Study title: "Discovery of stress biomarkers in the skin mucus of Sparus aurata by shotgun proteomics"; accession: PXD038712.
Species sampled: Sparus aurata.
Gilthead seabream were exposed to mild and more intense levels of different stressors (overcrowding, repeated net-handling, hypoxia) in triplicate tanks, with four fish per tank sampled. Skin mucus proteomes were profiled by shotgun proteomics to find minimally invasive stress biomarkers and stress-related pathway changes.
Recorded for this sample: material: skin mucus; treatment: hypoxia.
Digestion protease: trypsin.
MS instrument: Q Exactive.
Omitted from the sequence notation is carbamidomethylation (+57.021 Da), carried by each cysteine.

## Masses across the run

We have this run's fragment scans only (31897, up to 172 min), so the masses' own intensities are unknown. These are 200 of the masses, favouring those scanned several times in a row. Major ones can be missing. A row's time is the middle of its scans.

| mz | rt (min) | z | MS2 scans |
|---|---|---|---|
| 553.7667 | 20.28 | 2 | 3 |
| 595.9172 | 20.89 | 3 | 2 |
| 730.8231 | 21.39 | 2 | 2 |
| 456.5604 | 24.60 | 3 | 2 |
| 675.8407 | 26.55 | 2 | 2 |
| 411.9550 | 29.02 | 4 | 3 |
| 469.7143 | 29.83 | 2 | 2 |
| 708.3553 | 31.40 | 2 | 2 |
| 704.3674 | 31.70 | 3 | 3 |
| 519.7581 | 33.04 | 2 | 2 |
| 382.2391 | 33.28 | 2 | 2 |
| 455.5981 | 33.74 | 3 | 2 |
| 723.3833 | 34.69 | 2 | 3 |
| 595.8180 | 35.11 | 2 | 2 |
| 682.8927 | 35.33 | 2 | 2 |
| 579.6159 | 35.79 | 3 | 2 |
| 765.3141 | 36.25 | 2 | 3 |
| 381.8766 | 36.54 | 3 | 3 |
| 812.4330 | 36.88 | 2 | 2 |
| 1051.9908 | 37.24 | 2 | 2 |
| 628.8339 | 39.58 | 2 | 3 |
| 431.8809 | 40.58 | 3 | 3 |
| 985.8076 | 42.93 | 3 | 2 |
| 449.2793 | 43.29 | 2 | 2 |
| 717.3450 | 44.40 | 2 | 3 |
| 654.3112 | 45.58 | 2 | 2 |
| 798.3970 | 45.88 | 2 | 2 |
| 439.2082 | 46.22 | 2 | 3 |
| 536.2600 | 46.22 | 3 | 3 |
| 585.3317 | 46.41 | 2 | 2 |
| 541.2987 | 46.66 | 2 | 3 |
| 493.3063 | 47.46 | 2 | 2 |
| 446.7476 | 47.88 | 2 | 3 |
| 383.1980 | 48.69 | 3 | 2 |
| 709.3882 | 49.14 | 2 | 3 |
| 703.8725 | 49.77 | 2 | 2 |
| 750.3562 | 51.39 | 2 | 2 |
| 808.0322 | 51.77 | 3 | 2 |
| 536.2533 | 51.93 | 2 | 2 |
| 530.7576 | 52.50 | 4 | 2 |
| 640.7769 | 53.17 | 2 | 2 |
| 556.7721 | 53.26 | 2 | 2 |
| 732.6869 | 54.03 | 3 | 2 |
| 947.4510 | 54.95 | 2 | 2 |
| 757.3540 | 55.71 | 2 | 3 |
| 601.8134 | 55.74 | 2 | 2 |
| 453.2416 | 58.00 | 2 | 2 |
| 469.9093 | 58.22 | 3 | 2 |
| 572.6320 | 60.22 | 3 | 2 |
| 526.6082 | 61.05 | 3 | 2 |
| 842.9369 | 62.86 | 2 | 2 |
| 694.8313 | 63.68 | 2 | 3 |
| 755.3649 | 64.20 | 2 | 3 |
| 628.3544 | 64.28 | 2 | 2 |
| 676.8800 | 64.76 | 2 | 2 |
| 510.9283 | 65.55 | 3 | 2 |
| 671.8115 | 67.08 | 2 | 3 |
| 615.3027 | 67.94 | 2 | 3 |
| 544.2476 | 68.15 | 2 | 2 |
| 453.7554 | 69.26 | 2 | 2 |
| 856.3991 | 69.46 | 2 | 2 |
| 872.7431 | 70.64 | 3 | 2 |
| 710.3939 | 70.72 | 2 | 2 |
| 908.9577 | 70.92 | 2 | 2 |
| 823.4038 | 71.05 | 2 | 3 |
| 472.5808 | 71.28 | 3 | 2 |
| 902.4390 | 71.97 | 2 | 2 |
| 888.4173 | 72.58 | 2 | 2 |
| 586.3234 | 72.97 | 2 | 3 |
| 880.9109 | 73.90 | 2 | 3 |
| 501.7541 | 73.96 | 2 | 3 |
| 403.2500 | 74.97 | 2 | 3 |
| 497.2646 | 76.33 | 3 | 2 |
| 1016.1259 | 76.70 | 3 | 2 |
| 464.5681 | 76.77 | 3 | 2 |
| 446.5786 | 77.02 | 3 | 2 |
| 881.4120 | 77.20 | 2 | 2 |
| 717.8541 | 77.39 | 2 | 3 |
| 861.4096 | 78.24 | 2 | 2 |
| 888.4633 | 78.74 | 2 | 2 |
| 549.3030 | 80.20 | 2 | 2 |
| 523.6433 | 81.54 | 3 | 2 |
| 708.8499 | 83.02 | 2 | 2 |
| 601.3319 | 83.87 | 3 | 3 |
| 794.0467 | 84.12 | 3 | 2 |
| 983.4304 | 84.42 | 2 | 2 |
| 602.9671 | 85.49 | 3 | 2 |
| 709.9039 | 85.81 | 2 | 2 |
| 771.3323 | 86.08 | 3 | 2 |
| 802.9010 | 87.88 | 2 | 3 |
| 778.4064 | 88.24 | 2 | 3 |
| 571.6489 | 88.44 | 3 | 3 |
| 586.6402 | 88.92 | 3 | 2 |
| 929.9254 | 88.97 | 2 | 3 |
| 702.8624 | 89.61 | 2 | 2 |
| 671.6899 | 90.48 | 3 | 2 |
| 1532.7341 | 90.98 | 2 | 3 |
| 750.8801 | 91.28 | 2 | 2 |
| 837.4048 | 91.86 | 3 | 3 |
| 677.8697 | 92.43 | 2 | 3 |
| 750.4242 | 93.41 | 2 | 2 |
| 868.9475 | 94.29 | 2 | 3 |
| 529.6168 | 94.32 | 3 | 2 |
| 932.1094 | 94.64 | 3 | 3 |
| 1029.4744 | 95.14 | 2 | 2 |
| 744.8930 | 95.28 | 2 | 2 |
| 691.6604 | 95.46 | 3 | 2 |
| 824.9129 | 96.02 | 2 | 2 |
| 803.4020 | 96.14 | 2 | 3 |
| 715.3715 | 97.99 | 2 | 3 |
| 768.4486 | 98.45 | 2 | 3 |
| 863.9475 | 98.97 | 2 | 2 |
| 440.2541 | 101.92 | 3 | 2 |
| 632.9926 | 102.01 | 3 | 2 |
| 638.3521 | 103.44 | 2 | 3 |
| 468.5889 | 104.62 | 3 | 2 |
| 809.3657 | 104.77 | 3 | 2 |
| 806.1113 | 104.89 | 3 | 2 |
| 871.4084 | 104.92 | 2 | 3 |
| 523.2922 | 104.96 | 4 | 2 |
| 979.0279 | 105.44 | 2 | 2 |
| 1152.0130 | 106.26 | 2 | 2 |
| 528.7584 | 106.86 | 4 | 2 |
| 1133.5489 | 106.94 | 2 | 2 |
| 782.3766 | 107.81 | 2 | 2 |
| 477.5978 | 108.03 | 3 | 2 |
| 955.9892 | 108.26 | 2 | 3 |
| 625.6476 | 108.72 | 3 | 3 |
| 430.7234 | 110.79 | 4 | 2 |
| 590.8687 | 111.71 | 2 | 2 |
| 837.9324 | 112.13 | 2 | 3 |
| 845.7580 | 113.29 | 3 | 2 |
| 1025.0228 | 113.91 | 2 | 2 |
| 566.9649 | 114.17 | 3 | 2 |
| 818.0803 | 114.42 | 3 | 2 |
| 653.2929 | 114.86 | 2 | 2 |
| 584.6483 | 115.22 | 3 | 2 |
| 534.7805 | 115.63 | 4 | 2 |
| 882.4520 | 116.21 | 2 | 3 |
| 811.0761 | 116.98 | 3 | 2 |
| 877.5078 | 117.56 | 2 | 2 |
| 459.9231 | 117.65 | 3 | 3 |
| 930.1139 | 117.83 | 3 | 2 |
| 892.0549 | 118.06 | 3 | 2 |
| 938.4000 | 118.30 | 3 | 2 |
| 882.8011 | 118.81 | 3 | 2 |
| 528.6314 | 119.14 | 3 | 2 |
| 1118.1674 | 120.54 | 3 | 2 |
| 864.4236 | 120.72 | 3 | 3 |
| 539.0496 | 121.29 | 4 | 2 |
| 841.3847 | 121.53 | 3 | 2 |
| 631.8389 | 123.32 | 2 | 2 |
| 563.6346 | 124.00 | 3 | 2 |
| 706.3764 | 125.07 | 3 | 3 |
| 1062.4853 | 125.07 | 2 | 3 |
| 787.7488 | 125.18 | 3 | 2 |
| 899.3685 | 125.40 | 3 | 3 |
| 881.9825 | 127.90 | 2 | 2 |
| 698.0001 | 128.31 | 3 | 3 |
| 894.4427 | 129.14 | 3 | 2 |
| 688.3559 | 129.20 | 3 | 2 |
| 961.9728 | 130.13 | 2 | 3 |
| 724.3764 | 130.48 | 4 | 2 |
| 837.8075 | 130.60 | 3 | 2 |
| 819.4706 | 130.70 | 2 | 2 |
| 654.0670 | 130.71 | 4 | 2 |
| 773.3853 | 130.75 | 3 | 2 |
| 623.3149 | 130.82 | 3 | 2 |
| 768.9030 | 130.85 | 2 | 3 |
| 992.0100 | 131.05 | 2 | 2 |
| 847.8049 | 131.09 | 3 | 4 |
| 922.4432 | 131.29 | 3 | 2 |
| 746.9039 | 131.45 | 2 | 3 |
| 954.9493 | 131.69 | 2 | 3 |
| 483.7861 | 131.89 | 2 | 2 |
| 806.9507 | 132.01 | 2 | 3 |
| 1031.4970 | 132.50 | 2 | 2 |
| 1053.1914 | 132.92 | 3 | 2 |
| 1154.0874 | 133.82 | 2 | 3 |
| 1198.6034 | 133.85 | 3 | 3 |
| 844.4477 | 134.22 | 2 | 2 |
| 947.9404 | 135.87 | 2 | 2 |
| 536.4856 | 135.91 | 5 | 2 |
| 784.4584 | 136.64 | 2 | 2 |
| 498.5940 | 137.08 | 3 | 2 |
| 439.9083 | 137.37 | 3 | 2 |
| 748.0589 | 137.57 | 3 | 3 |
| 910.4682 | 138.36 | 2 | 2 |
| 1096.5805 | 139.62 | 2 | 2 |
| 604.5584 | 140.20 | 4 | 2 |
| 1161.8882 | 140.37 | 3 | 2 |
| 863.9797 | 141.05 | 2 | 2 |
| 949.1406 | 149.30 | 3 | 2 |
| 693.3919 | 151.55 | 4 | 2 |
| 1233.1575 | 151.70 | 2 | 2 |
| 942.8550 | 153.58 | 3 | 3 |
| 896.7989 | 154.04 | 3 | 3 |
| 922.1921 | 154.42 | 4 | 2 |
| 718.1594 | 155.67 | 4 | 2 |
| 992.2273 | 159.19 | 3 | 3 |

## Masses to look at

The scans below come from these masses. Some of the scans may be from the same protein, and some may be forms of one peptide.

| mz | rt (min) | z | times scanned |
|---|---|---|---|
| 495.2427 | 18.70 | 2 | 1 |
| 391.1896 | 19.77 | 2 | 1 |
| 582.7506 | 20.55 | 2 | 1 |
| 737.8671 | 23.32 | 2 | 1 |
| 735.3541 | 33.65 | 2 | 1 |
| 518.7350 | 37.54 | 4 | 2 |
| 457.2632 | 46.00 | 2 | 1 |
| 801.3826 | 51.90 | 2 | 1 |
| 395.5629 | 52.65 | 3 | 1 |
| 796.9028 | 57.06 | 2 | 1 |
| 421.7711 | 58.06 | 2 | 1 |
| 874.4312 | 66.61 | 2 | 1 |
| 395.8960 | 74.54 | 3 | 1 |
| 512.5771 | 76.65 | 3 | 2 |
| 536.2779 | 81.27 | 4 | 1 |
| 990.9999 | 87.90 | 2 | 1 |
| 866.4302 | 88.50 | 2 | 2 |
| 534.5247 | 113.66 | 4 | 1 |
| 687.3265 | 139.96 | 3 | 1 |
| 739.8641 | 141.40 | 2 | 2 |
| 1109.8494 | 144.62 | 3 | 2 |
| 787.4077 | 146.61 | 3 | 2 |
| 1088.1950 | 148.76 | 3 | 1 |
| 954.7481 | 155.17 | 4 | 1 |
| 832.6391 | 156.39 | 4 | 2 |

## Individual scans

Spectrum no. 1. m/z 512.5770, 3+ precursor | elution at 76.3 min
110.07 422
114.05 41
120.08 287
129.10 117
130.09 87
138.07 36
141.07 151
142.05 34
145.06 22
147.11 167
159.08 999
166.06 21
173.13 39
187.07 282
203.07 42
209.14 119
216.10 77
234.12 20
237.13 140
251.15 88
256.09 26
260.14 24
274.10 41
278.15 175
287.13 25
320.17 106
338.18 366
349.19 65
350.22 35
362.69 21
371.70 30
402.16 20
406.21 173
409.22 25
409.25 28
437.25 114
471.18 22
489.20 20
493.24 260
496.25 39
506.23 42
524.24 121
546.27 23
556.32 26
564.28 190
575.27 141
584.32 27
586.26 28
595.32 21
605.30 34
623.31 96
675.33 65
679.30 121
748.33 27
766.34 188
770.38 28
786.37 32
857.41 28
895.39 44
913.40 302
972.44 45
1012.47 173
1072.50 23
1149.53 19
Assigned peaks:
mz,ion
147.11,y(1) +K
278.15,y(2) +M
349.19,y(3) +A
406.21,y(4) +G
493.24,y(5) +S
564.28,y(6) +A
679.30,y(7) +D
766.34,y(8) +S
913.40,y(9) +F
1012.47,y(10) +V
1149.53,y(11) +H
575.27,y(11)++
675.33,y(13)++ +SL
187.07,b(2) +DA
274.10,b(3) +S
524.24,b(5) +LH
623.31,b(6) +V
770.38,b(7) +F
857.41,b(8) +S
972.44,b(9) +D
129.10,y(1)-H2O
130.09,y(1)-NH3
260.14,y(2)-H2O
546.27,y(6)-H2O
748.33,y(8)-H2O
895.39,y(9)-H2O
256.09,b(3)-H2O
506.23,b(5)-H2O
605.30,b(6)-H2O
159.08,a(2)
496.25,a(5)
595.32,a(6)
145.06,int SG
203.07,int SD
209.14,int HV-CO
216.10,int ASG
237.13,int HV
251.15,int LH
287.13,int ASGA
320.17,int SLH-H2O
338.18,int SLH
350.22,int LHV
409.22,int ASLH
437.25,int SLHV
110.07,imm. H
120.08,imm. F
Shortlist: {"DASLHVFSDASGAMK": "secure, 99%"}
From: Scinderin like a (scinla, A0A671V110)

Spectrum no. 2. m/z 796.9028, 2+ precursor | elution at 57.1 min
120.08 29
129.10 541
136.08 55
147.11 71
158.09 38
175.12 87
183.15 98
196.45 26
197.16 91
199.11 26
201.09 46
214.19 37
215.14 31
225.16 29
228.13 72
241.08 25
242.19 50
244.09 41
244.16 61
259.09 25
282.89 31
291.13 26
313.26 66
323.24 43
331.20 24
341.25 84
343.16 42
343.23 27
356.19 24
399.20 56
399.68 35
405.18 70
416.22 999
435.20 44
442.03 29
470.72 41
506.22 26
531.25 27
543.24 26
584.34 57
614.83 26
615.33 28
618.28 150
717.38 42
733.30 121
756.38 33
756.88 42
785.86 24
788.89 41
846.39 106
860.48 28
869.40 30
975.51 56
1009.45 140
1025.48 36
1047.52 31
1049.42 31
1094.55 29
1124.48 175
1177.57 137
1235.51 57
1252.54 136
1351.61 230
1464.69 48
Assigned peaks:
mz,ion
175.12,y(1) +R
416.22,y(4) +PSG
531.25,y(5) +D
618.28,y(6) +S
733.30,y(7) +D
846.39,y(8) +L
1009.45,y(9) +Y
1124.48,y(10) +D
1252.54,y(11) +Q
1351.61,y(12) +V
1464.69,y(13) +I
242.19,b(2) +KI
341.25,b(3) +V
584.34,b(5) +QD
860.48,b(7) +YL
975.51,b(8) +D
1177.57,b(10) +SD
158.09,y(1)-NH3
399.20,y(4)-NH3
1235.51,y(11)-NH3
225.16,b(2)-NH3
323.24,b(3)-H2O
214.19,a(2)
313.26,a(3)
228.13,int VQ
244.09,int QD
343.16,int VQD
506.22,int VQDY
136.08,imm. Y
Shortlist: {"KIVQDYLDSDPSGR": "secure, 99%"}
From: Scinderin like a (scinla, A0A671V110)

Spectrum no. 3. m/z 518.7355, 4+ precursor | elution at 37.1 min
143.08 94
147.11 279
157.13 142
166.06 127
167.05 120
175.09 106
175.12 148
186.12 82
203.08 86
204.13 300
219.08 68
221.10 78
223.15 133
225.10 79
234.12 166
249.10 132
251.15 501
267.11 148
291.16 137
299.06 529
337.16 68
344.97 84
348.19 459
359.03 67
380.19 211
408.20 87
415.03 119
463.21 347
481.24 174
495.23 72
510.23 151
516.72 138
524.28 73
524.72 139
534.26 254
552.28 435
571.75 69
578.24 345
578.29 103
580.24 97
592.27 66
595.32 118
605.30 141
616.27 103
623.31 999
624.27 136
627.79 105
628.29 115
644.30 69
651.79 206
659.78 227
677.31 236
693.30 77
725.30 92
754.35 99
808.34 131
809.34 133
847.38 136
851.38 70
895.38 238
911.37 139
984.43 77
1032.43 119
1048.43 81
Assigned peaks:
mz,ion
147.11,y(1) +K
204.13,y(2) +G
291.16,y(3) +S
348.19,y(4) +G
463.21,y(5) +D
578.24,y(6) +D
677.31,y(7) +V
911.37,y(9) +SM(ox)
1048.43,y(10) +H
524.72,y(10)++
624.27,y(12)++ +AQ
659.78,y(13)++ +A
725.30,y(14)++ +M
251.15,b(2) +LH
380.19,b(3) +E
481.24,b(4) +T
552.28,b(5) +A
623.31,b(6) +A
754.35,b(7) +M
186.12,y(2)-H2O
847.38,y(9)-CH4SO
984.43,y(10)-CH4SO
580.24,y(11)-NH3++
592.27,y(12)-CH4SO++
627.79,y(13)-CH4SO++
693.30,y(14)-CH4SO++
534.26,b(5)-H2O
605.30,b(6)-H2O
223.15,a(2)
524.28,a(5)
595.32,a(6)
143.08,int AA
175.09,int AM-CO
203.08,int AM
225.10,int HS
249.10,int HE-H2O
267.11,int HE
337.16,int AQH
408.20,int AAQH
628.29,y(13)-CH4SO++ M+1
Shortlist: {"LHETAAMAAQHSM(ox)VDDGSGK": "favoured, 65%", "LHETAAM(ox)AAQHSMVDDGSGK": "outside chance, 30%"}
The fragments leave the site open.
From: Scinderin like a (scinla, A0A671V110)

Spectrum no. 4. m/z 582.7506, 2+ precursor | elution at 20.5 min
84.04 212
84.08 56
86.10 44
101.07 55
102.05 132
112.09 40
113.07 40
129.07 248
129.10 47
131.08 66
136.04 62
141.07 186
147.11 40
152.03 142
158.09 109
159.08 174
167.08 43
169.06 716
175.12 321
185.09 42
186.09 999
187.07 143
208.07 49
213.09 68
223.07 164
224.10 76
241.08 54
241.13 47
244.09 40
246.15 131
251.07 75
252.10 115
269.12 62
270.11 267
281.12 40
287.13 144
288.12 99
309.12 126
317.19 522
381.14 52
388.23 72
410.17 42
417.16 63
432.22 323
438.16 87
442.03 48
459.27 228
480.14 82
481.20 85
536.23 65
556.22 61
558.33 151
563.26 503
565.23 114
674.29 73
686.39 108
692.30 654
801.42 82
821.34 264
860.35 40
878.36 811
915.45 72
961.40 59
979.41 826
Assigned peaks:
mz,ion
175.12,y(1) +R
246.15,y(2) +A
317.19,y(3) +A
432.22,y(4) +D
563.26,y(5) +M
692.30,y(6) +E
821.34,y(7) +E
878.36,y(8) +G
979.41,y(9) +T
186.09,b(2) +GQ
287.13,b(3) +T
674.29,y(6)-H2O
860.35,y(8)-H2O
961.40,y(9)-H2O
481.20,y(9)-H2O++
169.06,b(2)-NH3
269.12,b(3)-H2O
270.11,b(3)-NH3
158.09,a(2)
131.08,int TG-CO
141.07,int TG-H2O
159.08,int TG
187.07,int GE
288.12,int TGE
417.16,int TGEE
84.04,imm. E-H2O
101.07,imm. Q
102.05,imm. E
112.09,imm. R-NH3
Shortlist: {"GQTGEEMDAAR": "secure, 99%"}
From: Scinderin like a (scinla, A0A671V110)

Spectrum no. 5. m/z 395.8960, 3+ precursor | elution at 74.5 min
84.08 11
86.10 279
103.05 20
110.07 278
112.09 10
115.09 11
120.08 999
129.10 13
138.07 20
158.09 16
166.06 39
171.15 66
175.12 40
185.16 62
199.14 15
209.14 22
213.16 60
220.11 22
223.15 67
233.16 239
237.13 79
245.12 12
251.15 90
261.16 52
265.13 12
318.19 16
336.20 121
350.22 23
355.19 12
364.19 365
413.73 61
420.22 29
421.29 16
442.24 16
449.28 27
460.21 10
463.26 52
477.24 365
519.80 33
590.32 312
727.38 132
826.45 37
Assigned peaks:
mz,ion
175.12,y(1) +R
420.22,y(4) +GTS
477.24,y(5) +G
590.32,y(6) +L
727.38,y(7) +H
364.19,y(7)++
826.45,y(8) +V
413.73,y(8)++
463.26,y(9)++ +V
519.80,y(10)++ +L
261.16,b(2) +FL
158.09,y(1)-NH3
245.12,y(2)-NH3
460.21,y(5)-NH3
355.19,y(7)-H2O++
233.16,a(2)
171.15,int VV-CO
185.16,int LV-CO
199.14,int VV
209.14,int VH-CO
213.16,int LV
223.15,int HL-CO
237.13,int VH
251.15,int HL
336.20,int VVH
350.22,int VHL
449.28,int LVVH
86.10,imm. L/I
110.07,imm. H
112.09,imm. R-NH3
120.08,imm. F
Shortlist: {"FLVVHLGGTSR": "secure, 99%"}
From: Scinderin like a (scinla, A0A671V110)

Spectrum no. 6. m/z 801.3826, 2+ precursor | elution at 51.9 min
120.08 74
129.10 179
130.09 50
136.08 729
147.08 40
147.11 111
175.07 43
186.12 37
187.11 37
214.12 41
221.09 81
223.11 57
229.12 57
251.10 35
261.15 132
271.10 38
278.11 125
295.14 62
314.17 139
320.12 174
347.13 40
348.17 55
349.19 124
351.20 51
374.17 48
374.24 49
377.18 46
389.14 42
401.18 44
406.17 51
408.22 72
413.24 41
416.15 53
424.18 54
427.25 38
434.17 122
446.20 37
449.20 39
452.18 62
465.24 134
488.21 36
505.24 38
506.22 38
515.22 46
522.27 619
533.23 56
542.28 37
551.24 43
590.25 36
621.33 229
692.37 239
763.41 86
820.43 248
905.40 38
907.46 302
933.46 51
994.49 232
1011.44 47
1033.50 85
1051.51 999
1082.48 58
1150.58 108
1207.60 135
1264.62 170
Assigned peaks:
mz,ion
147.11,y(1) +K
351.20,y(3) +GF
408.22,y(4) +G
465.24,y(5) +G
522.27,y(6) +G
621.33,y(7) +V
692.37,y(8) +A
763.41,y(9) +A
820.43,y(10) +G
907.46,y(11) +S
994.49,y(12) +S
1051.51,y(13) +G
1150.58,y(14) +V
1207.60,y(15) +G
1264.62,y(16) +G
175.07,b(2) +SS
452.18,b(5) +YGG
551.24,b(6) +V
129.10,y(1)-H2O
130.09,y(1)-NH3
505.24,y(6)-NH3
1033.50,y(13)-H2O
320.12,b(3)-H2O
434.17,b(5)-H2O
533.23,b(6)-H2O
590.25,b(7)-H2O
147.08,a(2)
424.18,a(5)
214.12,int GGV
221.09,int YG
223.11,int SY-CO
251.10,int SY
278.11,int YGG
377.18,int YGGV
120.08,imm. F
136.08,imm. Y
Shortlist: {"SSYGGVGSSGAAVGGGGFK": "secure, 99%"}
From: Keratin, type II cytoskeletal 8-like (LOC115583920, A0A671XHD7) (or a close relative)

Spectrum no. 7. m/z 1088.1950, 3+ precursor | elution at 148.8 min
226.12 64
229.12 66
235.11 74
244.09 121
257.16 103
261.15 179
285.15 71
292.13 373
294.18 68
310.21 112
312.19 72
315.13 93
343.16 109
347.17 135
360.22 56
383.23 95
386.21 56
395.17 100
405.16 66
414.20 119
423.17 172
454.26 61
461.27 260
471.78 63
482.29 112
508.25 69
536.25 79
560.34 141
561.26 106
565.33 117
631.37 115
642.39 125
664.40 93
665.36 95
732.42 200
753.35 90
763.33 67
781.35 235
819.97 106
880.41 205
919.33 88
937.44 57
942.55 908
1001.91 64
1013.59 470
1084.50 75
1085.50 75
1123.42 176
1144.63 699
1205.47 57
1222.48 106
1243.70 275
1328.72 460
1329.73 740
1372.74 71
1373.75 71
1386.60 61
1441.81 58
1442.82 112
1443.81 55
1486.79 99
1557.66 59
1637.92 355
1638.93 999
Assigned peaks:
mz,ion
261.15,y(2) +NK
360.22,y(3) +V
461.27,y(4) +T
560.34,y(5) +V
631.37,y(6) +A
732.42,y(7) +T
942.55,y(9) +PI
471.78,y(9)++
1013.59,y(10) +A
1144.63,y(11) +M
1243.70,y(12) +V
1372.74,y(13) +E
1486.79,y(14) +N
285.15,b(4)
414.20,b(5) +E
561.26,b(6) +F
781.35,b(8) +GY
880.41,b(9) +V
937.44,b(10) +G
1084.50,b(11) +F
1386.60,b(15)
1557.66,b(18) +GGG
763.33,b(8)-H2O
257.16,a(4)
753.35,a(8)
229.12,int VE
244.09,int NE
294.18,int PIT-H2O
312.19,int PIT
315.13,int ANE
343.16,int NEV
383.23,int APIT
482.29,int PITAV
1085.50,b(11) M+1
1373.75,y(13) M+1
Shortlist: {"AGGVEFGYVGFGGGMGGGM(ox)ANEVMAPITAVTVNK via the M+1 peak": "favoured, 70%", "AGGVEFGYVGFGGGM(ox)GGGMANEVMAPITAVTVNK via the M+1 peak": "outside chance, 20%"}
The fragments leave the site open.
From: Keratin, type II cytoskeletal 8-like (LOC115583920, A0A671XHD7) (or a close relative)

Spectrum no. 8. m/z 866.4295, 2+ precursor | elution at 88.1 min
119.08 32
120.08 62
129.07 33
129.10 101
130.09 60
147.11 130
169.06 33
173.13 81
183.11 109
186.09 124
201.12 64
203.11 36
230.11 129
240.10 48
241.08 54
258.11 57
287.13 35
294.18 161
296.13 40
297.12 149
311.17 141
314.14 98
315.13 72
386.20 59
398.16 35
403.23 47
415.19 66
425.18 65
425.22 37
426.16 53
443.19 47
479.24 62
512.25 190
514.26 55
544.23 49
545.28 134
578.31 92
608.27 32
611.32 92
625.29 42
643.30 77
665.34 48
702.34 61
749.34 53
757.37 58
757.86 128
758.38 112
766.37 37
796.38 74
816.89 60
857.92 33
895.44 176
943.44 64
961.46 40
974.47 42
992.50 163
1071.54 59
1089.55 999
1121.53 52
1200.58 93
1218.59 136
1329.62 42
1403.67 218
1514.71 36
Assigned peaks:
mz,ion
147.11,y(1) +K
294.18,y(2) +F
425.22,y(3) +M
512.25,y(4) +S
611.32,y(5) +V
758.38,y(6) +F
895.44,y(7) +H
992.50,y(8) +P
1089.55,y(9) +P
545.28,y(9)++
1218.59,y(10) +E
1403.67,y(12) +GQ
702.34,y(12)++
766.37,y(13)++ +Q
816.89,y(14)++ +T
201.12,b(2) +VT
386.20,b(4) +QG
514.26,b(5) +Q
643.30,b(6) +E
974.47,b(9) +PPH
1121.53,b(10) +F
129.10,y(1)-H2O
130.09,y(1)-NH3
1071.54,y(9)-H2O
1200.58,y(10)-H2O
1329.62,y(11)-NH3
1514.71,y(13)-NH3
757.37,y(13)-H2O++
757.86,y(13)-NH3++
183.11,b(2)-H2O
311.17,b(3)-H2O
625.29,b(6)-H2O
173.13,a(2)
186.09,int QG
230.11,int TQ
240.10,int QE-H2O
258.11,int QE
287.13,int TQG
297.12,int GQE-H2O
314.14,int QGQ
315.13,int GQE
415.19,int TQGQ
443.19,int QGQE
479.24,int PPHF
578.31,int PPHFV
665.34,int PPHFVS
120.08,imm. F
Shortlist: {"VTQGQEPPHFVSMFK": "secure, 99%"}
From: Scinderin like a (scinla, A0A671V110)

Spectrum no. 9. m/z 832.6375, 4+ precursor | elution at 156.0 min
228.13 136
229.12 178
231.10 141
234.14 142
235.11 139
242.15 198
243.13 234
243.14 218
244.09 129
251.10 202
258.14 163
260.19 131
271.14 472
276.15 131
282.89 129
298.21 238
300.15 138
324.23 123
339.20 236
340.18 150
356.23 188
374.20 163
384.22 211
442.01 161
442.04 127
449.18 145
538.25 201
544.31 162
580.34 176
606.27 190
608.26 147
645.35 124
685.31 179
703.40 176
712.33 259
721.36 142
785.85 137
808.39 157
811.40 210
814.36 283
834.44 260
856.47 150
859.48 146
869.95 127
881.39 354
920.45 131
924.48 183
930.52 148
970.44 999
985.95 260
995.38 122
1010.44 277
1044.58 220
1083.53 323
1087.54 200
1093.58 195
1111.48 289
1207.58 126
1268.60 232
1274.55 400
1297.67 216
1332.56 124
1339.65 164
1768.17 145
Assigned peaks:
mz,ion
234.14,y(2) +SK
606.27,y(5) +NEE
881.39,y(7) +FQ
1010.44,y(8) +E
1111.48,y(9) +T
1274.55,y(10) +Y
271.14,b(4)
384.22,b(5) +I
243.14,a(4)
356.23,a(5)
Shortlist: {"GAAAIFMMQLDDHLGGSPIQYTEFQNEESK": "probable, 90%"}
From: Scinderin like a (scinla, A0A671V110)

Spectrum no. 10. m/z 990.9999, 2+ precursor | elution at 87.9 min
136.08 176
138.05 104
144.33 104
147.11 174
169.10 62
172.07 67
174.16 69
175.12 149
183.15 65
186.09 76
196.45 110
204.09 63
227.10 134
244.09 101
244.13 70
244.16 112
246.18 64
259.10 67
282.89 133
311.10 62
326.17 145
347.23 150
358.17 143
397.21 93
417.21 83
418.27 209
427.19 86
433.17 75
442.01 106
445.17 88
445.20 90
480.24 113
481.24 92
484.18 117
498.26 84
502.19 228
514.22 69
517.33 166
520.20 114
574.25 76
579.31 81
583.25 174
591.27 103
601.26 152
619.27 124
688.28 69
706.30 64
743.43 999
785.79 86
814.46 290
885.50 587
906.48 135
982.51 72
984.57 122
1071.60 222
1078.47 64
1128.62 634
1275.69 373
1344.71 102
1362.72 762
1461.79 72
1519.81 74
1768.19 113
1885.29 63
Assigned peaks:
mz,ion
147.11,y(1) +K
246.18,y(2) +V
347.23,y(3) +T
418.27,y(4) +A
517.33,y(5) +V
743.43,y(7) +PE
814.46,y(8) +A
885.50,y(9) +A
984.57,y(10) +V
1071.60,y(11) +S
1128.62,y(12) +G
1275.69,y(13) +F
1362.72,y(14) +S
1461.79,y(15) +V
520.20,b(7)
619.27,b(8) +V
706.30,b(9) +S
1344.71,y(14)-H2O
244.09,b(3)-H2O
445.17,b(6)-H2O
502.19,b(7)-H2O
601.26,b(8)-H2O
688.28,b(9)-H2O
1078.47,b(13)-H2O
591.27,a(8)
169.10,int AP
172.07,int GGG
227.10,int PE
244.13,int GVS
259.10,int SGGG
326.17,int PEV
397.21,int APEV
498.26,int PEVAT
Shortlist: {"SSSSGGGVSFGSVAAPEVATVK": "secure, 99%"}
From: Keratin, type II cytoskeletal 8-like (LOC115583920, A0A671XHD7) (or a close relative)

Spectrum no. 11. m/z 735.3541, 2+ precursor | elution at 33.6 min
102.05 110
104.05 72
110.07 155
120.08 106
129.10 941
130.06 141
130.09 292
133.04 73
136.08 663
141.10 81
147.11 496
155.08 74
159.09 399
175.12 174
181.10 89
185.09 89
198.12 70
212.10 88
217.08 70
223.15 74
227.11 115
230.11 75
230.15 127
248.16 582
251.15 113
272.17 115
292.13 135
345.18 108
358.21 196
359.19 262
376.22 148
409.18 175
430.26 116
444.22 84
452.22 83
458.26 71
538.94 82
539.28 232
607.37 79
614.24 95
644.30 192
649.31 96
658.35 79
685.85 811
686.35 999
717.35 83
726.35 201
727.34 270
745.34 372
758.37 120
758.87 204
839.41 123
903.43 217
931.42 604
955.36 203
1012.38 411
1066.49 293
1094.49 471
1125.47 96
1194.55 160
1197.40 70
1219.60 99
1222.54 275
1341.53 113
Assigned peaks:
mz,ion
147.11,y(1) +K
248.16,y(2) +T
376.22,y(3) +Q
539.28,y(4) +Y
444.22,b(4)
644.30,b(6) +AE
745.34,b(7) +T
931.42,b(8) +W
1094.49,b(9) +Y
1222.54,b(10) +Q
129.10,y(1)-H2O
130.09,y(1)-NH3
230.15,y(2)-H2O
358.21,y(3)-H2O
359.19,y(3)-NH3
227.11,b(2)-NH3
727.34,b(7)-H2O
717.35,a(7)
903.43,a(8)
1066.49,a(9)
1194.55,a(10)
726.35,prec-H2O++
212.10,int QT-H2O
230.11,int QT
292.13,int YQ
102.05,imm. E
136.08,imm. Y
159.09,imm. W
Shortlist: {"SRAEAETWYQTK": "secure, 99%"}
From: Keratin, type II cytoskeletal 8-like (LOC115583920, A0A671XHD7) (or a close relative)

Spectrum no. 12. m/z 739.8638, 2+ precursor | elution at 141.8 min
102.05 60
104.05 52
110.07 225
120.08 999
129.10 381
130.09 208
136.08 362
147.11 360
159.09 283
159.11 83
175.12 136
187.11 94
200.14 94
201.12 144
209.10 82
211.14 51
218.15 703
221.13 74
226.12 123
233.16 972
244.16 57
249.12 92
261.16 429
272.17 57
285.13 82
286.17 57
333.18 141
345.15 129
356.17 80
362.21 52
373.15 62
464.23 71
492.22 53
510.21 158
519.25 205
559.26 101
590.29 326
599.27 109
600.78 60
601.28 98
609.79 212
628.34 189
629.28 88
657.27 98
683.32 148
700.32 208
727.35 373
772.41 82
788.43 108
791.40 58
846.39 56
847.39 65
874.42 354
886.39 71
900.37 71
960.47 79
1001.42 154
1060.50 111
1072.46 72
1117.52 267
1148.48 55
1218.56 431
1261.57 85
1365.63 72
Assigned peaks:
mz,ion
147.11,y(1) +K
218.15,y(2) +A
333.18,y(3) +D
519.25,y(4) +W
590.29,y(5) +A
727.35,y(6) +H
874.42,y(7) +F
1060.50,y(8) +W
1117.52,y(9) +G
559.26,y(9)++
1218.56,y(10) +T
609.79,y(10)++
1365.63,y(11) +F
683.32,y(11)++
261.16,b(2) +IF
362.21,b(3) +T
960.47,b(8)
1261.57,b(10) +WD
129.10,y(1)-H2O
130.09,y(1)-NH3
200.14,y(2)-H2O
201.12,y(2)-NH3
600.78,y(10)-H2O++
233.16,a(2)
209.10,int HA
221.13,int FT-CO
249.12,int FT
285.13,int FH
345.15,int TGW
356.17,int FHA
373.15,int AWD
492.22,int FTGW
510.21,int HAWD
110.07,imm. H
120.08,imm. F
159.09,imm. W
Shortlist: {"IFTGWFHAWDAK": "secure, 99%"}
From: Scinderin like a (scinla, A0A671V110)

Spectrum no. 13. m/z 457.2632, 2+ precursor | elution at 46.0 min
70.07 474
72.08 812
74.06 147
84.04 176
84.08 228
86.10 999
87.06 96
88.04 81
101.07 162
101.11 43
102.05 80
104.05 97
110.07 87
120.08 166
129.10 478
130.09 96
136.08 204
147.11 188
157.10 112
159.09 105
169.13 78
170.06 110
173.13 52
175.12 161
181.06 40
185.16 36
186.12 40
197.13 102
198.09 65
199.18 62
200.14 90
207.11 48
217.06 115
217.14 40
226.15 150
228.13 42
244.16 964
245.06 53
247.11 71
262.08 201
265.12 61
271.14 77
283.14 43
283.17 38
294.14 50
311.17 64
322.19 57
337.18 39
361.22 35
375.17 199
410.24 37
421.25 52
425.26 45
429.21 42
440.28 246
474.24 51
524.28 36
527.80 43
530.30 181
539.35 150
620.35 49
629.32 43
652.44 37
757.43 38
Assigned peaks:
mz,ion
147.11,y(1) +K
244.16,y(2) +P
440.28,y(4) +PV
539.35,y(5) +V
652.44,y(6) +I
262.08,b(2) +M(ox)N
375.17,b(3) +I
474.24,b(4) +V
129.10,y(1)-H2O
130.09,y(1)-NH3
226.15,y(2)-H2O
198.09,b(2)-CH4SO
245.06,b(2)-NH3
311.17,b(3)-CH4SO
410.24,b(4)-CH4SO
425.26,prec-CH4SO++
169.13,int VP-CO
197.13,int VP
200.14,int NI-CO
228.13,int NI
70.07,imm. P
72.08,imm. V
84.08,imm. K-NH3
86.10,imm. L/I
87.06,imm. N
101.11,imm. K
104.05,imm. M
Shortlist: {"M(ox)NIVPVPK": "secure, 99%"}
From: Scinderin like a (scinla, A0A671V110)

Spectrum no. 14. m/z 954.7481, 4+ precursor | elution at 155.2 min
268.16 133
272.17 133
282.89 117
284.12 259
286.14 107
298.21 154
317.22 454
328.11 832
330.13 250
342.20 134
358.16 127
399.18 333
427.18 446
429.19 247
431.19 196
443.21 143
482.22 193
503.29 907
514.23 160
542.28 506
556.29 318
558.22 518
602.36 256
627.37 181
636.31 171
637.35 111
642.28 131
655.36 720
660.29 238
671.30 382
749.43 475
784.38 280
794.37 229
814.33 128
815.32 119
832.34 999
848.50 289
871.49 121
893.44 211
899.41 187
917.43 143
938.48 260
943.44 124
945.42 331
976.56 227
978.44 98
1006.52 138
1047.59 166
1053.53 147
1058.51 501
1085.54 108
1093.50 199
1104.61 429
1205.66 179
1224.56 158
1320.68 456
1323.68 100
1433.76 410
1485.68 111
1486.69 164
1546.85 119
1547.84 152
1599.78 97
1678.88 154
Assigned peaks:
mz,ion
317.22,y(3) +IGK
503.29,y(4) +W
602.36,y(5) +V
749.43,y(6) +F
848.50,y(7) +V
976.56,y(8) +Q
1047.59,y(9) +A
1104.61,y(10) +G
1205.66,y(11) +T
1320.68,y(12) +D
1433.76,y(13) +L
1546.85,y(14) +I
298.21,b(3) +LIA
556.29,b(5) +EE
655.36,b(6) +V
938.48,b(9) +PGE
1085.54,b(10) +F
1486.69,b(14)
1599.78,b(15) +L
637.35,b(6)-H2O
627.37,a(6)
284.12,int PGE
286.14,int GDL
328.11,int PDD
330.13,int AEE
342.20,int DLL
358.16,int EEV
427.18,int PDDV
429.19,int AEEV
431.19,int PGEF
443.21,int IAEE
558.22,int PDDVM
660.29,int PGEFTQ
671.30,int PDDVMI
1547.84,y(14) M+1
Shortlist: {"LIAEEVPGEFTQGDLLPDDVMILDTGAQVFVWIGK": "probable, 90%"}
From: Scinderin like a (scinla, A0A671V110)

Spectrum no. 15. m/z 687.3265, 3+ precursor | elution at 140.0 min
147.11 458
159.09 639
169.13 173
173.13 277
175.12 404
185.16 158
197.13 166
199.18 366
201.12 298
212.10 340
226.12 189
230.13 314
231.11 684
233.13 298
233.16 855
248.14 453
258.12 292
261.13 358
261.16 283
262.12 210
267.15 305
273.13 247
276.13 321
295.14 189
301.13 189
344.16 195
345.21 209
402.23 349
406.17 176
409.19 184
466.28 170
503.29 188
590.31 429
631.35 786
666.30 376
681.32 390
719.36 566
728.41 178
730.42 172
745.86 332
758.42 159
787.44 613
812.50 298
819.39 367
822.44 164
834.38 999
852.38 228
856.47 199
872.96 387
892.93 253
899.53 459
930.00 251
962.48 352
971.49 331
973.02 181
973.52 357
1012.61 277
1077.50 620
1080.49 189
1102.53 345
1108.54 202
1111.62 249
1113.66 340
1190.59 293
Assigned peaks:
mz,ion
147.11,y(1) +K
345.21,y(3) +PT
402.23,y(4) +G
503.29,y(5) +T
590.31,y(6) +S
719.36,y(7) +E
834.38,y(8) +D
962.48,y(9) +K
1077.50,y(10) +D
1190.59,y(11) +L
745.86,y(13)++ +NW
819.39,y(14)++ +F
892.93,y(15)++ +F
276.13,b(2) +QF
258.12,b(2)-H2O
406.17,b(3)-NH3
666.30,b(5)-H2O
852.38,b(6)-H2O
1080.49,b(8)-H2O
248.14,a(2)
681.32,prec-H2O+++
262.12,int FN
267.15,int FF-CO
273.13,int NW-CO
295.14,int FF
301.13,int NW
409.19,int FFN
159.09,imm. W
Shortlist: {"QFFFNWLDKDESTGPTK": "secure, 99%"}
From: Scinderin like a (scinla, A0A671V110)

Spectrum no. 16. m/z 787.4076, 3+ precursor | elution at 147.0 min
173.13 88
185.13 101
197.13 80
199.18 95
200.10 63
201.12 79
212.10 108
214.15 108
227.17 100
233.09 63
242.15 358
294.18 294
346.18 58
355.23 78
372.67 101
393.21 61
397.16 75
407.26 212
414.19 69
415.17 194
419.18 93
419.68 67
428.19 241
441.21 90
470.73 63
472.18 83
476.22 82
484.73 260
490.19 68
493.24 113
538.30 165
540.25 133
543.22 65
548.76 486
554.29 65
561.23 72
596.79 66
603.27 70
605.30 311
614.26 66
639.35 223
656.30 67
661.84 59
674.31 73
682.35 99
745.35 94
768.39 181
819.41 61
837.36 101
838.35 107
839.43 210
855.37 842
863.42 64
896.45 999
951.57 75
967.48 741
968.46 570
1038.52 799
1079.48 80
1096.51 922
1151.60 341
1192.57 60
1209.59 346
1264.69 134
Assigned peaks:
mz,ion
294.18,y(2) +FK
407.26,y(3) +L
538.30,y(4) +M
639.35,y(5) +T
768.39,y(6) +E
839.43,y(7) +A
896.45,y(8) +G
967.48,y(9) +A
1038.52,y(10) +A
1151.60,y(11) +L
1264.69,y(12) +I
415.17,b(3) +NYH
855.37,b(7)
428.19,b(7)++
968.46,b(8) +I
484.73,b(8)++
1096.51,b(9) +Q
548.76,b(9)++
1209.59,b(10) +I
605.30,b(10)++
661.84,b(11)++ +L
397.16,b(3)-H2O
837.36,b(7)-H2O
838.35,b(7)-NH3
419.18,b(7)-H2O++
419.68,b(7)-NH3++
476.22,b(8)-NH3++
1079.48,b(9)-NH3
540.25,b(9)-NH3++
1192.57,b(10)-NH3
596.79,b(10)-NH3++
185.13,int LA
199.18,int IL-CO
200.10,int AAG
212.10,int PN
214.15,int QI-CO
227.17,int IL
233.09,int TM
242.15,int QI
346.18,int TML
355.23,int IQI
441.21,int PNTQ
493.24,int TMLF
554.29,int PNTQI
682.35,int PNTQIQ
Shortlist: {"NYHPNTQIQILAAGAETMLFK": "secure, 99%"}
From: Scinderin like a (scinla, A0A671V110)

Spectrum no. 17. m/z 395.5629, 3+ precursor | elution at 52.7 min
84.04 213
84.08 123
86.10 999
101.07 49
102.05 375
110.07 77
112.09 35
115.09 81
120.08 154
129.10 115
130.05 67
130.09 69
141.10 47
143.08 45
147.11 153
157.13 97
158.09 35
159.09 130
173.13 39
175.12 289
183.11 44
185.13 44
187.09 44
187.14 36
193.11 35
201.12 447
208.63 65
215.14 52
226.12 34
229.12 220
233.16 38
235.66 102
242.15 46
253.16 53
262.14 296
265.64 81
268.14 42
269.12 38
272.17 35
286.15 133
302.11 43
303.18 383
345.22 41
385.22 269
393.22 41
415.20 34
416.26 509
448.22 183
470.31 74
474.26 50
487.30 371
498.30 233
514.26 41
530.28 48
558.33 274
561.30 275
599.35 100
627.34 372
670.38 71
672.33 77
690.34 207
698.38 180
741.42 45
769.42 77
Assigned peaks:
mz,ion
175.12,y(1) +R
303.18,y(2) +Q
416.26,y(3) +L
208.63,y(3)++
487.30,y(4) +A
558.33,y(5) +A
385.22,b(3) +IRD
193.11,b(3)++
498.30,b(4) +L
627.34,b(5) +E
698.38,b(6) +A
769.42,b(7) +A
158.09,y(1)-NH3
286.15,y(2)-NH3
253.16,b(2)-NH3
470.31,a(4)
599.35,a(5)
670.38,a(6)
741.42,a(7)
115.09,int AA-CO
143.08,int AA
157.13,int AL-CO
185.13,int AL
201.12,int DL-CO
229.12,int DL
242.15,int LQ
514.26,int RDLE
84.04,imm. E-H2O
86.10,imm. L/I
101.07,imm. Q
102.05,imm. E
112.09,imm. R-NH3
Shortlist: {"IRDLEAALQR": "secure, 99%"}
From: Keratin, type II cytoskeletal 8-like (LOC115583920, A0A671XHD7) (or a close relative)

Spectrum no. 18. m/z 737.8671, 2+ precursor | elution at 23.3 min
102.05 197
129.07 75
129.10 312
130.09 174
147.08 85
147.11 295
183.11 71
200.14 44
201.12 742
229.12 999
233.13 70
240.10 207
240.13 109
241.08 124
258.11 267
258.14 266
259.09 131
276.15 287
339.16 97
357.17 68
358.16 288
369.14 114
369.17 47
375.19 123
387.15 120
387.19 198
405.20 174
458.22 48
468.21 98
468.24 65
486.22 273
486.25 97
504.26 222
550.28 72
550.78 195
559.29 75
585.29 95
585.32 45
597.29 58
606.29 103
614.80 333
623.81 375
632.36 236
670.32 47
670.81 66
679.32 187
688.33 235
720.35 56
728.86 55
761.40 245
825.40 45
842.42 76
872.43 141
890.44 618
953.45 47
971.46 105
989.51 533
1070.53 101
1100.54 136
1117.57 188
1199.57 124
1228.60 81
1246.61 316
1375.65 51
Assigned peaks:
mz,ion
147.11,y(1) +K
276.15,y(2) +E
405.20,y(3) +E
504.26,y(4) +V
632.36,y(5) +K
761.40,y(6) +E
890.44,y(7) +E
989.51,y(8) +V
1117.57,y(9) +Q
559.29,y(9)++
1246.61,y(10) +E
623.81,y(10)++
1375.65,y(11) +E
688.33,y(11)++
229.12,b(2) +VE
358.16,b(3) +E
486.22,b(4) +Q
585.29,b(5) +V
971.46,b(8) +EEK
1070.53,b(9) +V
1199.57,b(10) +E
129.10,y(1)-H2O
130.09,y(1)-NH3
258.14,y(2)-H2O
387.19,y(3)-H2O
486.25,y(4)-H2O
872.43,y(7)-H2O
1100.54,y(9)-NH3
550.28,y(9)-H2O++
550.78,y(9)-NH3++
1228.60,y(10)-H2O
614.80,y(10)-H2O++
679.32,y(11)-H2O++
468.21,b(4)-H2O
953.45,b(8)-H2O
201.12,a(2)
458.22,a(4)
728.86,prec-H2O++
240.10,int EQ-H2O
241.08,int EE-H2O
258.11,int EQ
259.09,int EE
339.16,int EQV-H2O
357.17,int EQV
369.14,int EEQ-H2O
387.15,int EEQ
102.05,imm. E
Shortlist: {"VEEQVEEKVEEK": "secure, 99%"}
From: Keratin, type II cytoskeletal 8-like (LOC115583920, A0A671XHD7) (or a close relative)

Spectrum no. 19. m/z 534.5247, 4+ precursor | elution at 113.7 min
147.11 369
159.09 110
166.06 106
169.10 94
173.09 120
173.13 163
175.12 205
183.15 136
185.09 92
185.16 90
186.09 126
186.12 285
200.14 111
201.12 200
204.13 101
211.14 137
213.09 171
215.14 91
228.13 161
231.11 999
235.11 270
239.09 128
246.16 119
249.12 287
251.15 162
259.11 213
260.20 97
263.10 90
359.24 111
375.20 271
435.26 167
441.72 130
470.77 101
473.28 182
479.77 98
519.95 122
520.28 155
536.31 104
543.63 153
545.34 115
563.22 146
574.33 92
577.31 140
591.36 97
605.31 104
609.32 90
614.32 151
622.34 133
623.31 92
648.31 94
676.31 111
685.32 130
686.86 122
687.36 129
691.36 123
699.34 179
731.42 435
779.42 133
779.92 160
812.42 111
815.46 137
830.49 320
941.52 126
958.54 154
Assigned peaks:
mz,ion
147.11,y(1) +K
545.34,y(4) +RIE
731.42,y(5) +W
830.49,y(6) +V
958.54,y(7) +Q
479.77,y(7)++
622.34,y(10)++ +DGL
686.86,y(11)++ +E
779.42,y(13)++ +GK
519.95,y(13)+++
543.63,y(14)+++ +A
577.31,y(15)+++ +T
941.52,y(7)-NH3
470.77,y(7)-H2O++
259.11,b(2)-H2O
249.12,a(2)
159.09,imm. W
520.28,y(13)+++ M+1
687.36,y(11)++ M+1
779.92,y(13)++ M+1
Shortlist: {"EFETAGKEDGLQVWRIEK": "secure, 99%"}
From: Scinderin like a (scinla, A0A671V110)

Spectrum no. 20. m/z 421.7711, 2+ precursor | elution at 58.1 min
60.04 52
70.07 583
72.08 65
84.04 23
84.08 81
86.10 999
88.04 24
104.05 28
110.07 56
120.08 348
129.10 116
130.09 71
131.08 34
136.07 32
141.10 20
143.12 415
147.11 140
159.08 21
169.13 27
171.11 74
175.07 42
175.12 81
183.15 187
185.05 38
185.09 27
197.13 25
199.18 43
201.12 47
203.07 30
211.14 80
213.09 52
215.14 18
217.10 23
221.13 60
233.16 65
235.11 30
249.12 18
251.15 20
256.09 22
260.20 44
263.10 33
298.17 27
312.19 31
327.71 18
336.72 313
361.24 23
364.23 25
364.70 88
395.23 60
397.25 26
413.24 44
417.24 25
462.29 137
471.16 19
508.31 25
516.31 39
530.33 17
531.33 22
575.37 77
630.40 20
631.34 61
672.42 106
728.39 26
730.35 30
Assigned peaks:
mz,ion
147.11,y(1) +K
260.20,y(2) +I
361.24,y(3) +T
462.29,y(4) +T
575.37,y(5) +I
672.42,y(6) +P
336.72,y(6)++
171.11,b(2) +GL
129.10,y(1)-H2O
130.09,y(1)-NH3
327.71,y(6)-H2O++
143.12,a(2)
197.13,int IT-H2O
215.14,int IT
312.19,int PIT
413.24,int PITT
70.07,imm. P
84.08,imm. K-NH3
86.10,imm. L/I
Shortlist: {"GLPITTIK": "uncertain, 50%", "GIPITTIK": "uncertain, 50%"}
Mass alone cannot separate the I and L versions.
From: Scinderin like a (scinla, A0A671V110)
Probable co-eluting peptide: LPDVLER, 2+, precursor 421.24. Ions: y(1) 175.12, b(2) 211.14, y(3) 417.24, y(4) 516.31, y(5) 631.34, y(6) 728.39

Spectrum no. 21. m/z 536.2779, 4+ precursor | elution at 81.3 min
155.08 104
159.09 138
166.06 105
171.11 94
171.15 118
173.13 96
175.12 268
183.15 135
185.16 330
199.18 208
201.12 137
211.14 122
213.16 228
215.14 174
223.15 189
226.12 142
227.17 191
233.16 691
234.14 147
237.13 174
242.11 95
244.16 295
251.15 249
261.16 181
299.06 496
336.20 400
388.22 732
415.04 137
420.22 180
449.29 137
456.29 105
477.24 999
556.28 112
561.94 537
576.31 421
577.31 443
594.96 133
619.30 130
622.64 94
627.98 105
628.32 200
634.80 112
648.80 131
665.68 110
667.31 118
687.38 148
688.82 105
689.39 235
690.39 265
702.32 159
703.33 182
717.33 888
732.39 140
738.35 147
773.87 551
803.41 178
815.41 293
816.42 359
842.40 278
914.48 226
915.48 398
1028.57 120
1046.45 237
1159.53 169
Assigned peaks:
mz,ion
234.14,y(2) +SK
388.22,y(4) +PG
688.82,y(14)++
717.33,y(15)++ +G
773.87,y(16)++ +L
842.40,y(17)++ +H
561.94,y(17)+++
594.96,y(18)+++ +V
627.98,y(19)+++ +V
665.68,y(20)+++ +L
261.16,b(2) +FL
233.16,a(2)
242.11,int PGS
336.20,int VVH
449.29,int LVVH
628.32,y(19)+++ M+1
Shortlist: {"FLVVHLGGTSREGGQSEPGSK": "probable, 90%"}
From: Scinderin like a (scinla, A0A671V110)
Probable co-eluting peptide: KTDIDEIVLVGGSTR, 3+, precursor 534.96. Ions: y(1) 175.12, y(4) 420.22, y(5) 477.24, y(6) 576.31, y(7) 689.39, b(7) 815.41, b(8) 914.48

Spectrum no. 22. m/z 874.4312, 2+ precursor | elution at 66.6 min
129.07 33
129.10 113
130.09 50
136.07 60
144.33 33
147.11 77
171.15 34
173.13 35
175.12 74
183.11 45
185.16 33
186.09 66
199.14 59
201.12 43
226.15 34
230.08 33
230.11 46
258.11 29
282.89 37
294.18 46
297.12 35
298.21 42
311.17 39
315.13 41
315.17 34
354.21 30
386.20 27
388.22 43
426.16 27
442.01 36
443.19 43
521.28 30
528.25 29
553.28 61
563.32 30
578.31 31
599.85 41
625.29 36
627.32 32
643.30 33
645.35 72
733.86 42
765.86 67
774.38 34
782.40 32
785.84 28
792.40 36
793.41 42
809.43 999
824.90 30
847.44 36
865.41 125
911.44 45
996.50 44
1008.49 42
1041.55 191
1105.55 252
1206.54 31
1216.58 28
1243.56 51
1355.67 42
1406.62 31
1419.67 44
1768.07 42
Against scan 8, this peptide measures about 16.00 Da heavier. The peaks in common include that scan's b(2), b(4), b(6), y(1) and y(2). Shifted by that mass: scan 8's y(4) to 528.25, y(5) to 627.32, y(6) to 774.38, y(7) to 911.44, y(8) to 1008.49.
Assigned peaks:
mz,ion
147.11,y(1) +K
294.18,y(2) +F
528.25,y(4) +SM(ox)
627.32,y(5) +V
774.38,y(6) +F
911.44,y(7) +H
1008.49,y(8) +P
1105.55,y(9) +P
553.28,y(9)++
1419.67,y(12) +GQE
824.90,y(14)++ +TQ
201.12,b(2) +VT
386.20,b(4) +QG
643.30,b(6) +QE
129.10,y(1)-H2O
130.09,y(1)-NH3
563.32,y(5)-CH4SO
847.44,y(7)-CH4SO
1041.55,y(9)-CH4SO
521.28,y(9)-CH4SO++
1216.58,y(10)-H2O
1355.67,y(12)-CH4SO
765.86,y(13)-NH3++
183.11,b(2)-H2O
311.17,b(3)-H2O
625.29,b(6)-H2O
173.13,a(2)
297.12,int GQE-H2O
315.13,int GQE
443.19,int QGQE
578.31,int PPHFV
Shortlist: {"VTQGQEPPHFVSM(ox)FK": "secure, 99%"}
From: Scinderin like a (scinla, A0A671V110)

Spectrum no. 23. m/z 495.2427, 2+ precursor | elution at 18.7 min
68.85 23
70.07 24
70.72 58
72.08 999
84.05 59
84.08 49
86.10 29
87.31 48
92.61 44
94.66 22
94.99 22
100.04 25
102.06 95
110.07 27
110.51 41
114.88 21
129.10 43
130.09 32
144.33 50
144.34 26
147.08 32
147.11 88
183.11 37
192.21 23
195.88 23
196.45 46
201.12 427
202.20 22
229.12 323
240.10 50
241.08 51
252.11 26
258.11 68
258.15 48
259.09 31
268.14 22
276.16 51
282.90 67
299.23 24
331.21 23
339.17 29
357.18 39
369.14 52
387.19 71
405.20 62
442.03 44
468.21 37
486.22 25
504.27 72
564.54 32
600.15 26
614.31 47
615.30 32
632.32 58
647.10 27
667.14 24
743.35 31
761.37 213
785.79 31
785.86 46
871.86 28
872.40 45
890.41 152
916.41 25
Relative to scan 18, this peptide measures about 485.25 Da lighter. Shared peaks include scan 18's b(2), b(4), y(1), y(2), y(3) and y(4). Moved by the same mass: that scan's y(9) to 632.32 (y(5) here), y(10) to 761.37 (y(6) here), y(11) to 890.41 (y(7) here).
Assigned peaks:
mz,ion
147.11,y(1) +K
276.16,y(2) +E
405.20,y(3) +E
504.27,y(4) +V
632.32,y(5) +Q
761.37,y(6) +E
890.41,y(7) +E
229.12,b(2) +VE
486.22,b(4) +EQ
129.10,y(1)-H2O
130.09,y(1)-NH3
258.15,y(2)-H2O
387.19,y(3)-H2O
614.31,y(5)-H2O
615.30,y(5)-NH3
872.40,y(7)-H2O
468.21,b(4)-H2O
201.12,a(2)
240.10,int EQ-H2O
241.08,int EE-H2O
258.11,int EQ
259.09,int EE
339.17,int EQV-H2O
357.18,int EQV
72.08,imm. V
84.05,imm. E-H2O
84.08,imm. K-NH3
102.06,imm. E
Shortlist: {"VEEQVEEK": "secure, 99%"}
From: Keratin, type II cytoskeletal 8-like (LOC115583920, A0A671XHD7) (or a close relative)

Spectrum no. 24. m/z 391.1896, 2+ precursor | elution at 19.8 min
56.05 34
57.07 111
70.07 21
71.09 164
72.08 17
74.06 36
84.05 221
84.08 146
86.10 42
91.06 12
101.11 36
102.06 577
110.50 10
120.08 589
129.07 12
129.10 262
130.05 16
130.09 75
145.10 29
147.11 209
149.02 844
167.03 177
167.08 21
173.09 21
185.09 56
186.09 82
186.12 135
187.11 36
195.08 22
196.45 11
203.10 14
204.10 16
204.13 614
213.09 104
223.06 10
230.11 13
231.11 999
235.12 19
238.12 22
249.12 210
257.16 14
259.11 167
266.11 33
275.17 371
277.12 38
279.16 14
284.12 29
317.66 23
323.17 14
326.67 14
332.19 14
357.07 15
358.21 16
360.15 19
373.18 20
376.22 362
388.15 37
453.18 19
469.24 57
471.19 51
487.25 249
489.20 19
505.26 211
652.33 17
Assigned peaks:
mz,ion
147.11,y(1) +K
204.13,y(2) +G
275.17,y(3) +A
376.22,y(4) +T
505.26,y(5) +E
652.33,y(6) +F
326.67,y(6)++
277.12,b(2) +EF
129.10,y(1)-H2O
130.09,y(1)-NH3
186.12,y(2)-H2O
187.11,y(2)-NH3
257.16,y(3)-H2O
358.21,y(4)-H2O
487.25,y(5)-H2O
317.66,y(6)-H2O++
259.11,b(2)-H2O
388.15,b(3)-H2O
489.20,b(4)-H2O
102.06,a(1)
249.12,a(2)
129.07,int AG
145.10,int TA-CO
173.09,int TA
230.11,int TAG
74.06,imm. T
84.05,imm. E-H2O
84.08,imm. K-NH3
101.11,imm. K
120.08,imm. F
Shortlist: {"EFETAGK": "secure, 99%"}
From: Scinderin like a (scinla, A0A671V110)

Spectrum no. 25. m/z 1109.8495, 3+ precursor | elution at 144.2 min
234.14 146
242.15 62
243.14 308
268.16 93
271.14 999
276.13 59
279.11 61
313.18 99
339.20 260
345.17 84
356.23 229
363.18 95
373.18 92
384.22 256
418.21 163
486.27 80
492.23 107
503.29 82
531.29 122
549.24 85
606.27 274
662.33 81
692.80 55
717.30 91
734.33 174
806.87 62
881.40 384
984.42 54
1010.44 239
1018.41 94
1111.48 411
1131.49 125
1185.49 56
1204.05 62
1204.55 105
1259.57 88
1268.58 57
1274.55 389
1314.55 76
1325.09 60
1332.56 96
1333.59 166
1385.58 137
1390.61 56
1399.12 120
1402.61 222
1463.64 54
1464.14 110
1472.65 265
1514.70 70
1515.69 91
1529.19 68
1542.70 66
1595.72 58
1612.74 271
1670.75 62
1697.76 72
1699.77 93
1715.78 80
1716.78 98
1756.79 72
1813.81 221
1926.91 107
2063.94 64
The same neutral mass as scan 9, at another charge, but 12 min earlier. The peaks in common include scan 9's b(4), b(5), y(2), y(5), y(7), y(8), y(9) and y(10).
Assigned peaks:
mz,ion
234.14,y(2) +SK
363.18,y(3) +E
492.23,y(4) +E
606.27,y(5) +N
734.33,y(6) +Q
881.40,y(7) +F
1010.44,y(8) +E
1111.48,y(9) +T
1274.55,y(10) +Y
1402.61,y(11) +Q
1515.69,y(12) +I
1612.74,y(13) +P
806.87,y(13)++
1699.77,y(14) +S
1756.79,y(15) +G
1813.81,y(16) +G
1926.91,y(17) +L
1204.05,y(21)++
1333.59,y(23)++ +MQ
1399.12,y(24)++ +M
1472.65,y(25)++ +F
1529.19,y(26)++ +I
271.14,b(4)
384.22,b(5) +I
531.29,b(6) +F
662.33,b(7) +M
1514.70,b(14)
1715.78,b(17) +GGS
345.17,y(3)-H2O
717.30,y(6)-NH3
1385.58,y(11)-NH3
1595.72,y(13)-NH3
1259.57,y(22)-NH3++
1325.09,y(23)-NH3++
1390.61,y(24)-NH3++
1463.64,y(25)-H2O++
1464.14,y(25)-NH3++
692.80,b(13)-NH3++
1697.76,b(17)-H2O
243.14,a(4)
356.23,a(5)
503.29,a(6)
242.15,int QL
276.13,int FQ
279.11,int FM
339.20,int PIQ
373.18,int MQL
1204.55,y(21)++ M+1
1716.78,b(17) M+1
Shortlist: {"GAAAIFMMQLDDHLGGSPIQYTEFQNEESK": "secure, 99%"}
From: Scinderin like a (scinla, A0A671V110)

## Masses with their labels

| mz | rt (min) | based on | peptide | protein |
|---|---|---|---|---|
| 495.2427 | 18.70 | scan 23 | VEEQVEEK | Keratin, type II cytoskeletal 8-like (A0A671XHD7) (or a close relative) |
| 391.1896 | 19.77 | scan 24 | EFETAGK | scinla |
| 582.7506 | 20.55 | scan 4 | GQTGEEMDAAR | scinla |
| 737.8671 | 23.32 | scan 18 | VEEQVEEKVEEK | Keratin, type II cytoskeletal 8-like (A0A671XHD7) (or a close relative) |
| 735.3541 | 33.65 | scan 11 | SRAEAETWYQTK | Keratin, type II cytoskeletal 8-like (A0A671XHD7) (or a close relative) |
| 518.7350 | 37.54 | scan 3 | LHETAAMAAQHSM(ox)VDDGSGK (site uncertain) | scinla |
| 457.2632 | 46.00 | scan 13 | M(ox)NIVPVPK | scinla |
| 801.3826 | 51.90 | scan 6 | SSYGGVGSSGAAVGGGGFK | Keratin, type II cytoskeletal 8-like (A0A671XHD7) (or a close relative) |
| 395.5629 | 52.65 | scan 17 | IRDLEAALQR | Keratin, type II cytoskeletal 8-like (A0A671XHD7) (or a close relative) |
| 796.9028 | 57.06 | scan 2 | KIVQDYLDSDPSGR | scinla |
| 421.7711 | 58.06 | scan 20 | GLPITTIK (I or L uncertain) | scinla |
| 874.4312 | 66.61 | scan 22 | VTQGQEPPHFVSM(ox)FK | scinla |
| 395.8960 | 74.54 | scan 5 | FLVVHLGGTSR | scinla |
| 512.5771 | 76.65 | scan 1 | DASLHVFSDASGAMK | scinla |
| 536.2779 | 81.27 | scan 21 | FLVVHLGGTSREGGQSEPGSK | scinla |
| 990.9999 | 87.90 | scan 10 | SSSSGGGVSFGSVAAPEVATVK | Keratin, type II cytoskeletal 8-like (A0A671XHD7) (or a close relative) |
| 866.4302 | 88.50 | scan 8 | VTQGQEPPHFVSMFK | scinla |
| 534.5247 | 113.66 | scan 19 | EFETAGKEDGLQVWRIEK | scinla |
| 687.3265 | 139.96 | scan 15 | QFFFNWLDKDESTGPTK | scinla |
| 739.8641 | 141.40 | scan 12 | IFTGWFHAWDAK | scinla |
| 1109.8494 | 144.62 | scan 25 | GAAAIFMMQLDDHLGGSPIQYTEFQNEESK | scinla |
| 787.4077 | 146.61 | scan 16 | NYHPNTQIQILAAGAETMLFK | scinla |
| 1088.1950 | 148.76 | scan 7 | AGGVEFGYVGFGGGMGGGM(ox)ANEVMAPITAVTVNK via the M+1 peak (site uncertain) | Keratin, type II cytoskeletal 8-like (A0A671XHD7) (or a close relative) |
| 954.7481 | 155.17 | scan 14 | LIAEEVPGEFTQGDLLPDDVMILDTGAQVFVWIGK | scinla |
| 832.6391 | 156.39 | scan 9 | GAAAIFMMQLDDHLGGSPIQYTEFQNEESK | scinla |

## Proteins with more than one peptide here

- Scans 1, 2, 3, 4, 5, 8, 9, 12, 13, 14, 15, 16, 19, 20, 21, 22, 24 and 25: 16 peptides of Scinderin like a (scinla, A0A671V110). These scans cover residues 6-31, 69-98, 239-253, 312-349, 369-388, 468-482, 485-505, 551-561, 620-654, 666-679, 681-688 and 695-706 of its 721 residues.
- Scans 6, 7, 10, 11, 17, 18 and 23: 7 peptides of Keratin, type II cytoskeletal 8-like (LOC115583920, A0A671XHD7). These scans cover residues 74-92, 106-139, 343-354, 422-431, 511-532 and 562-573 of its 613 residues.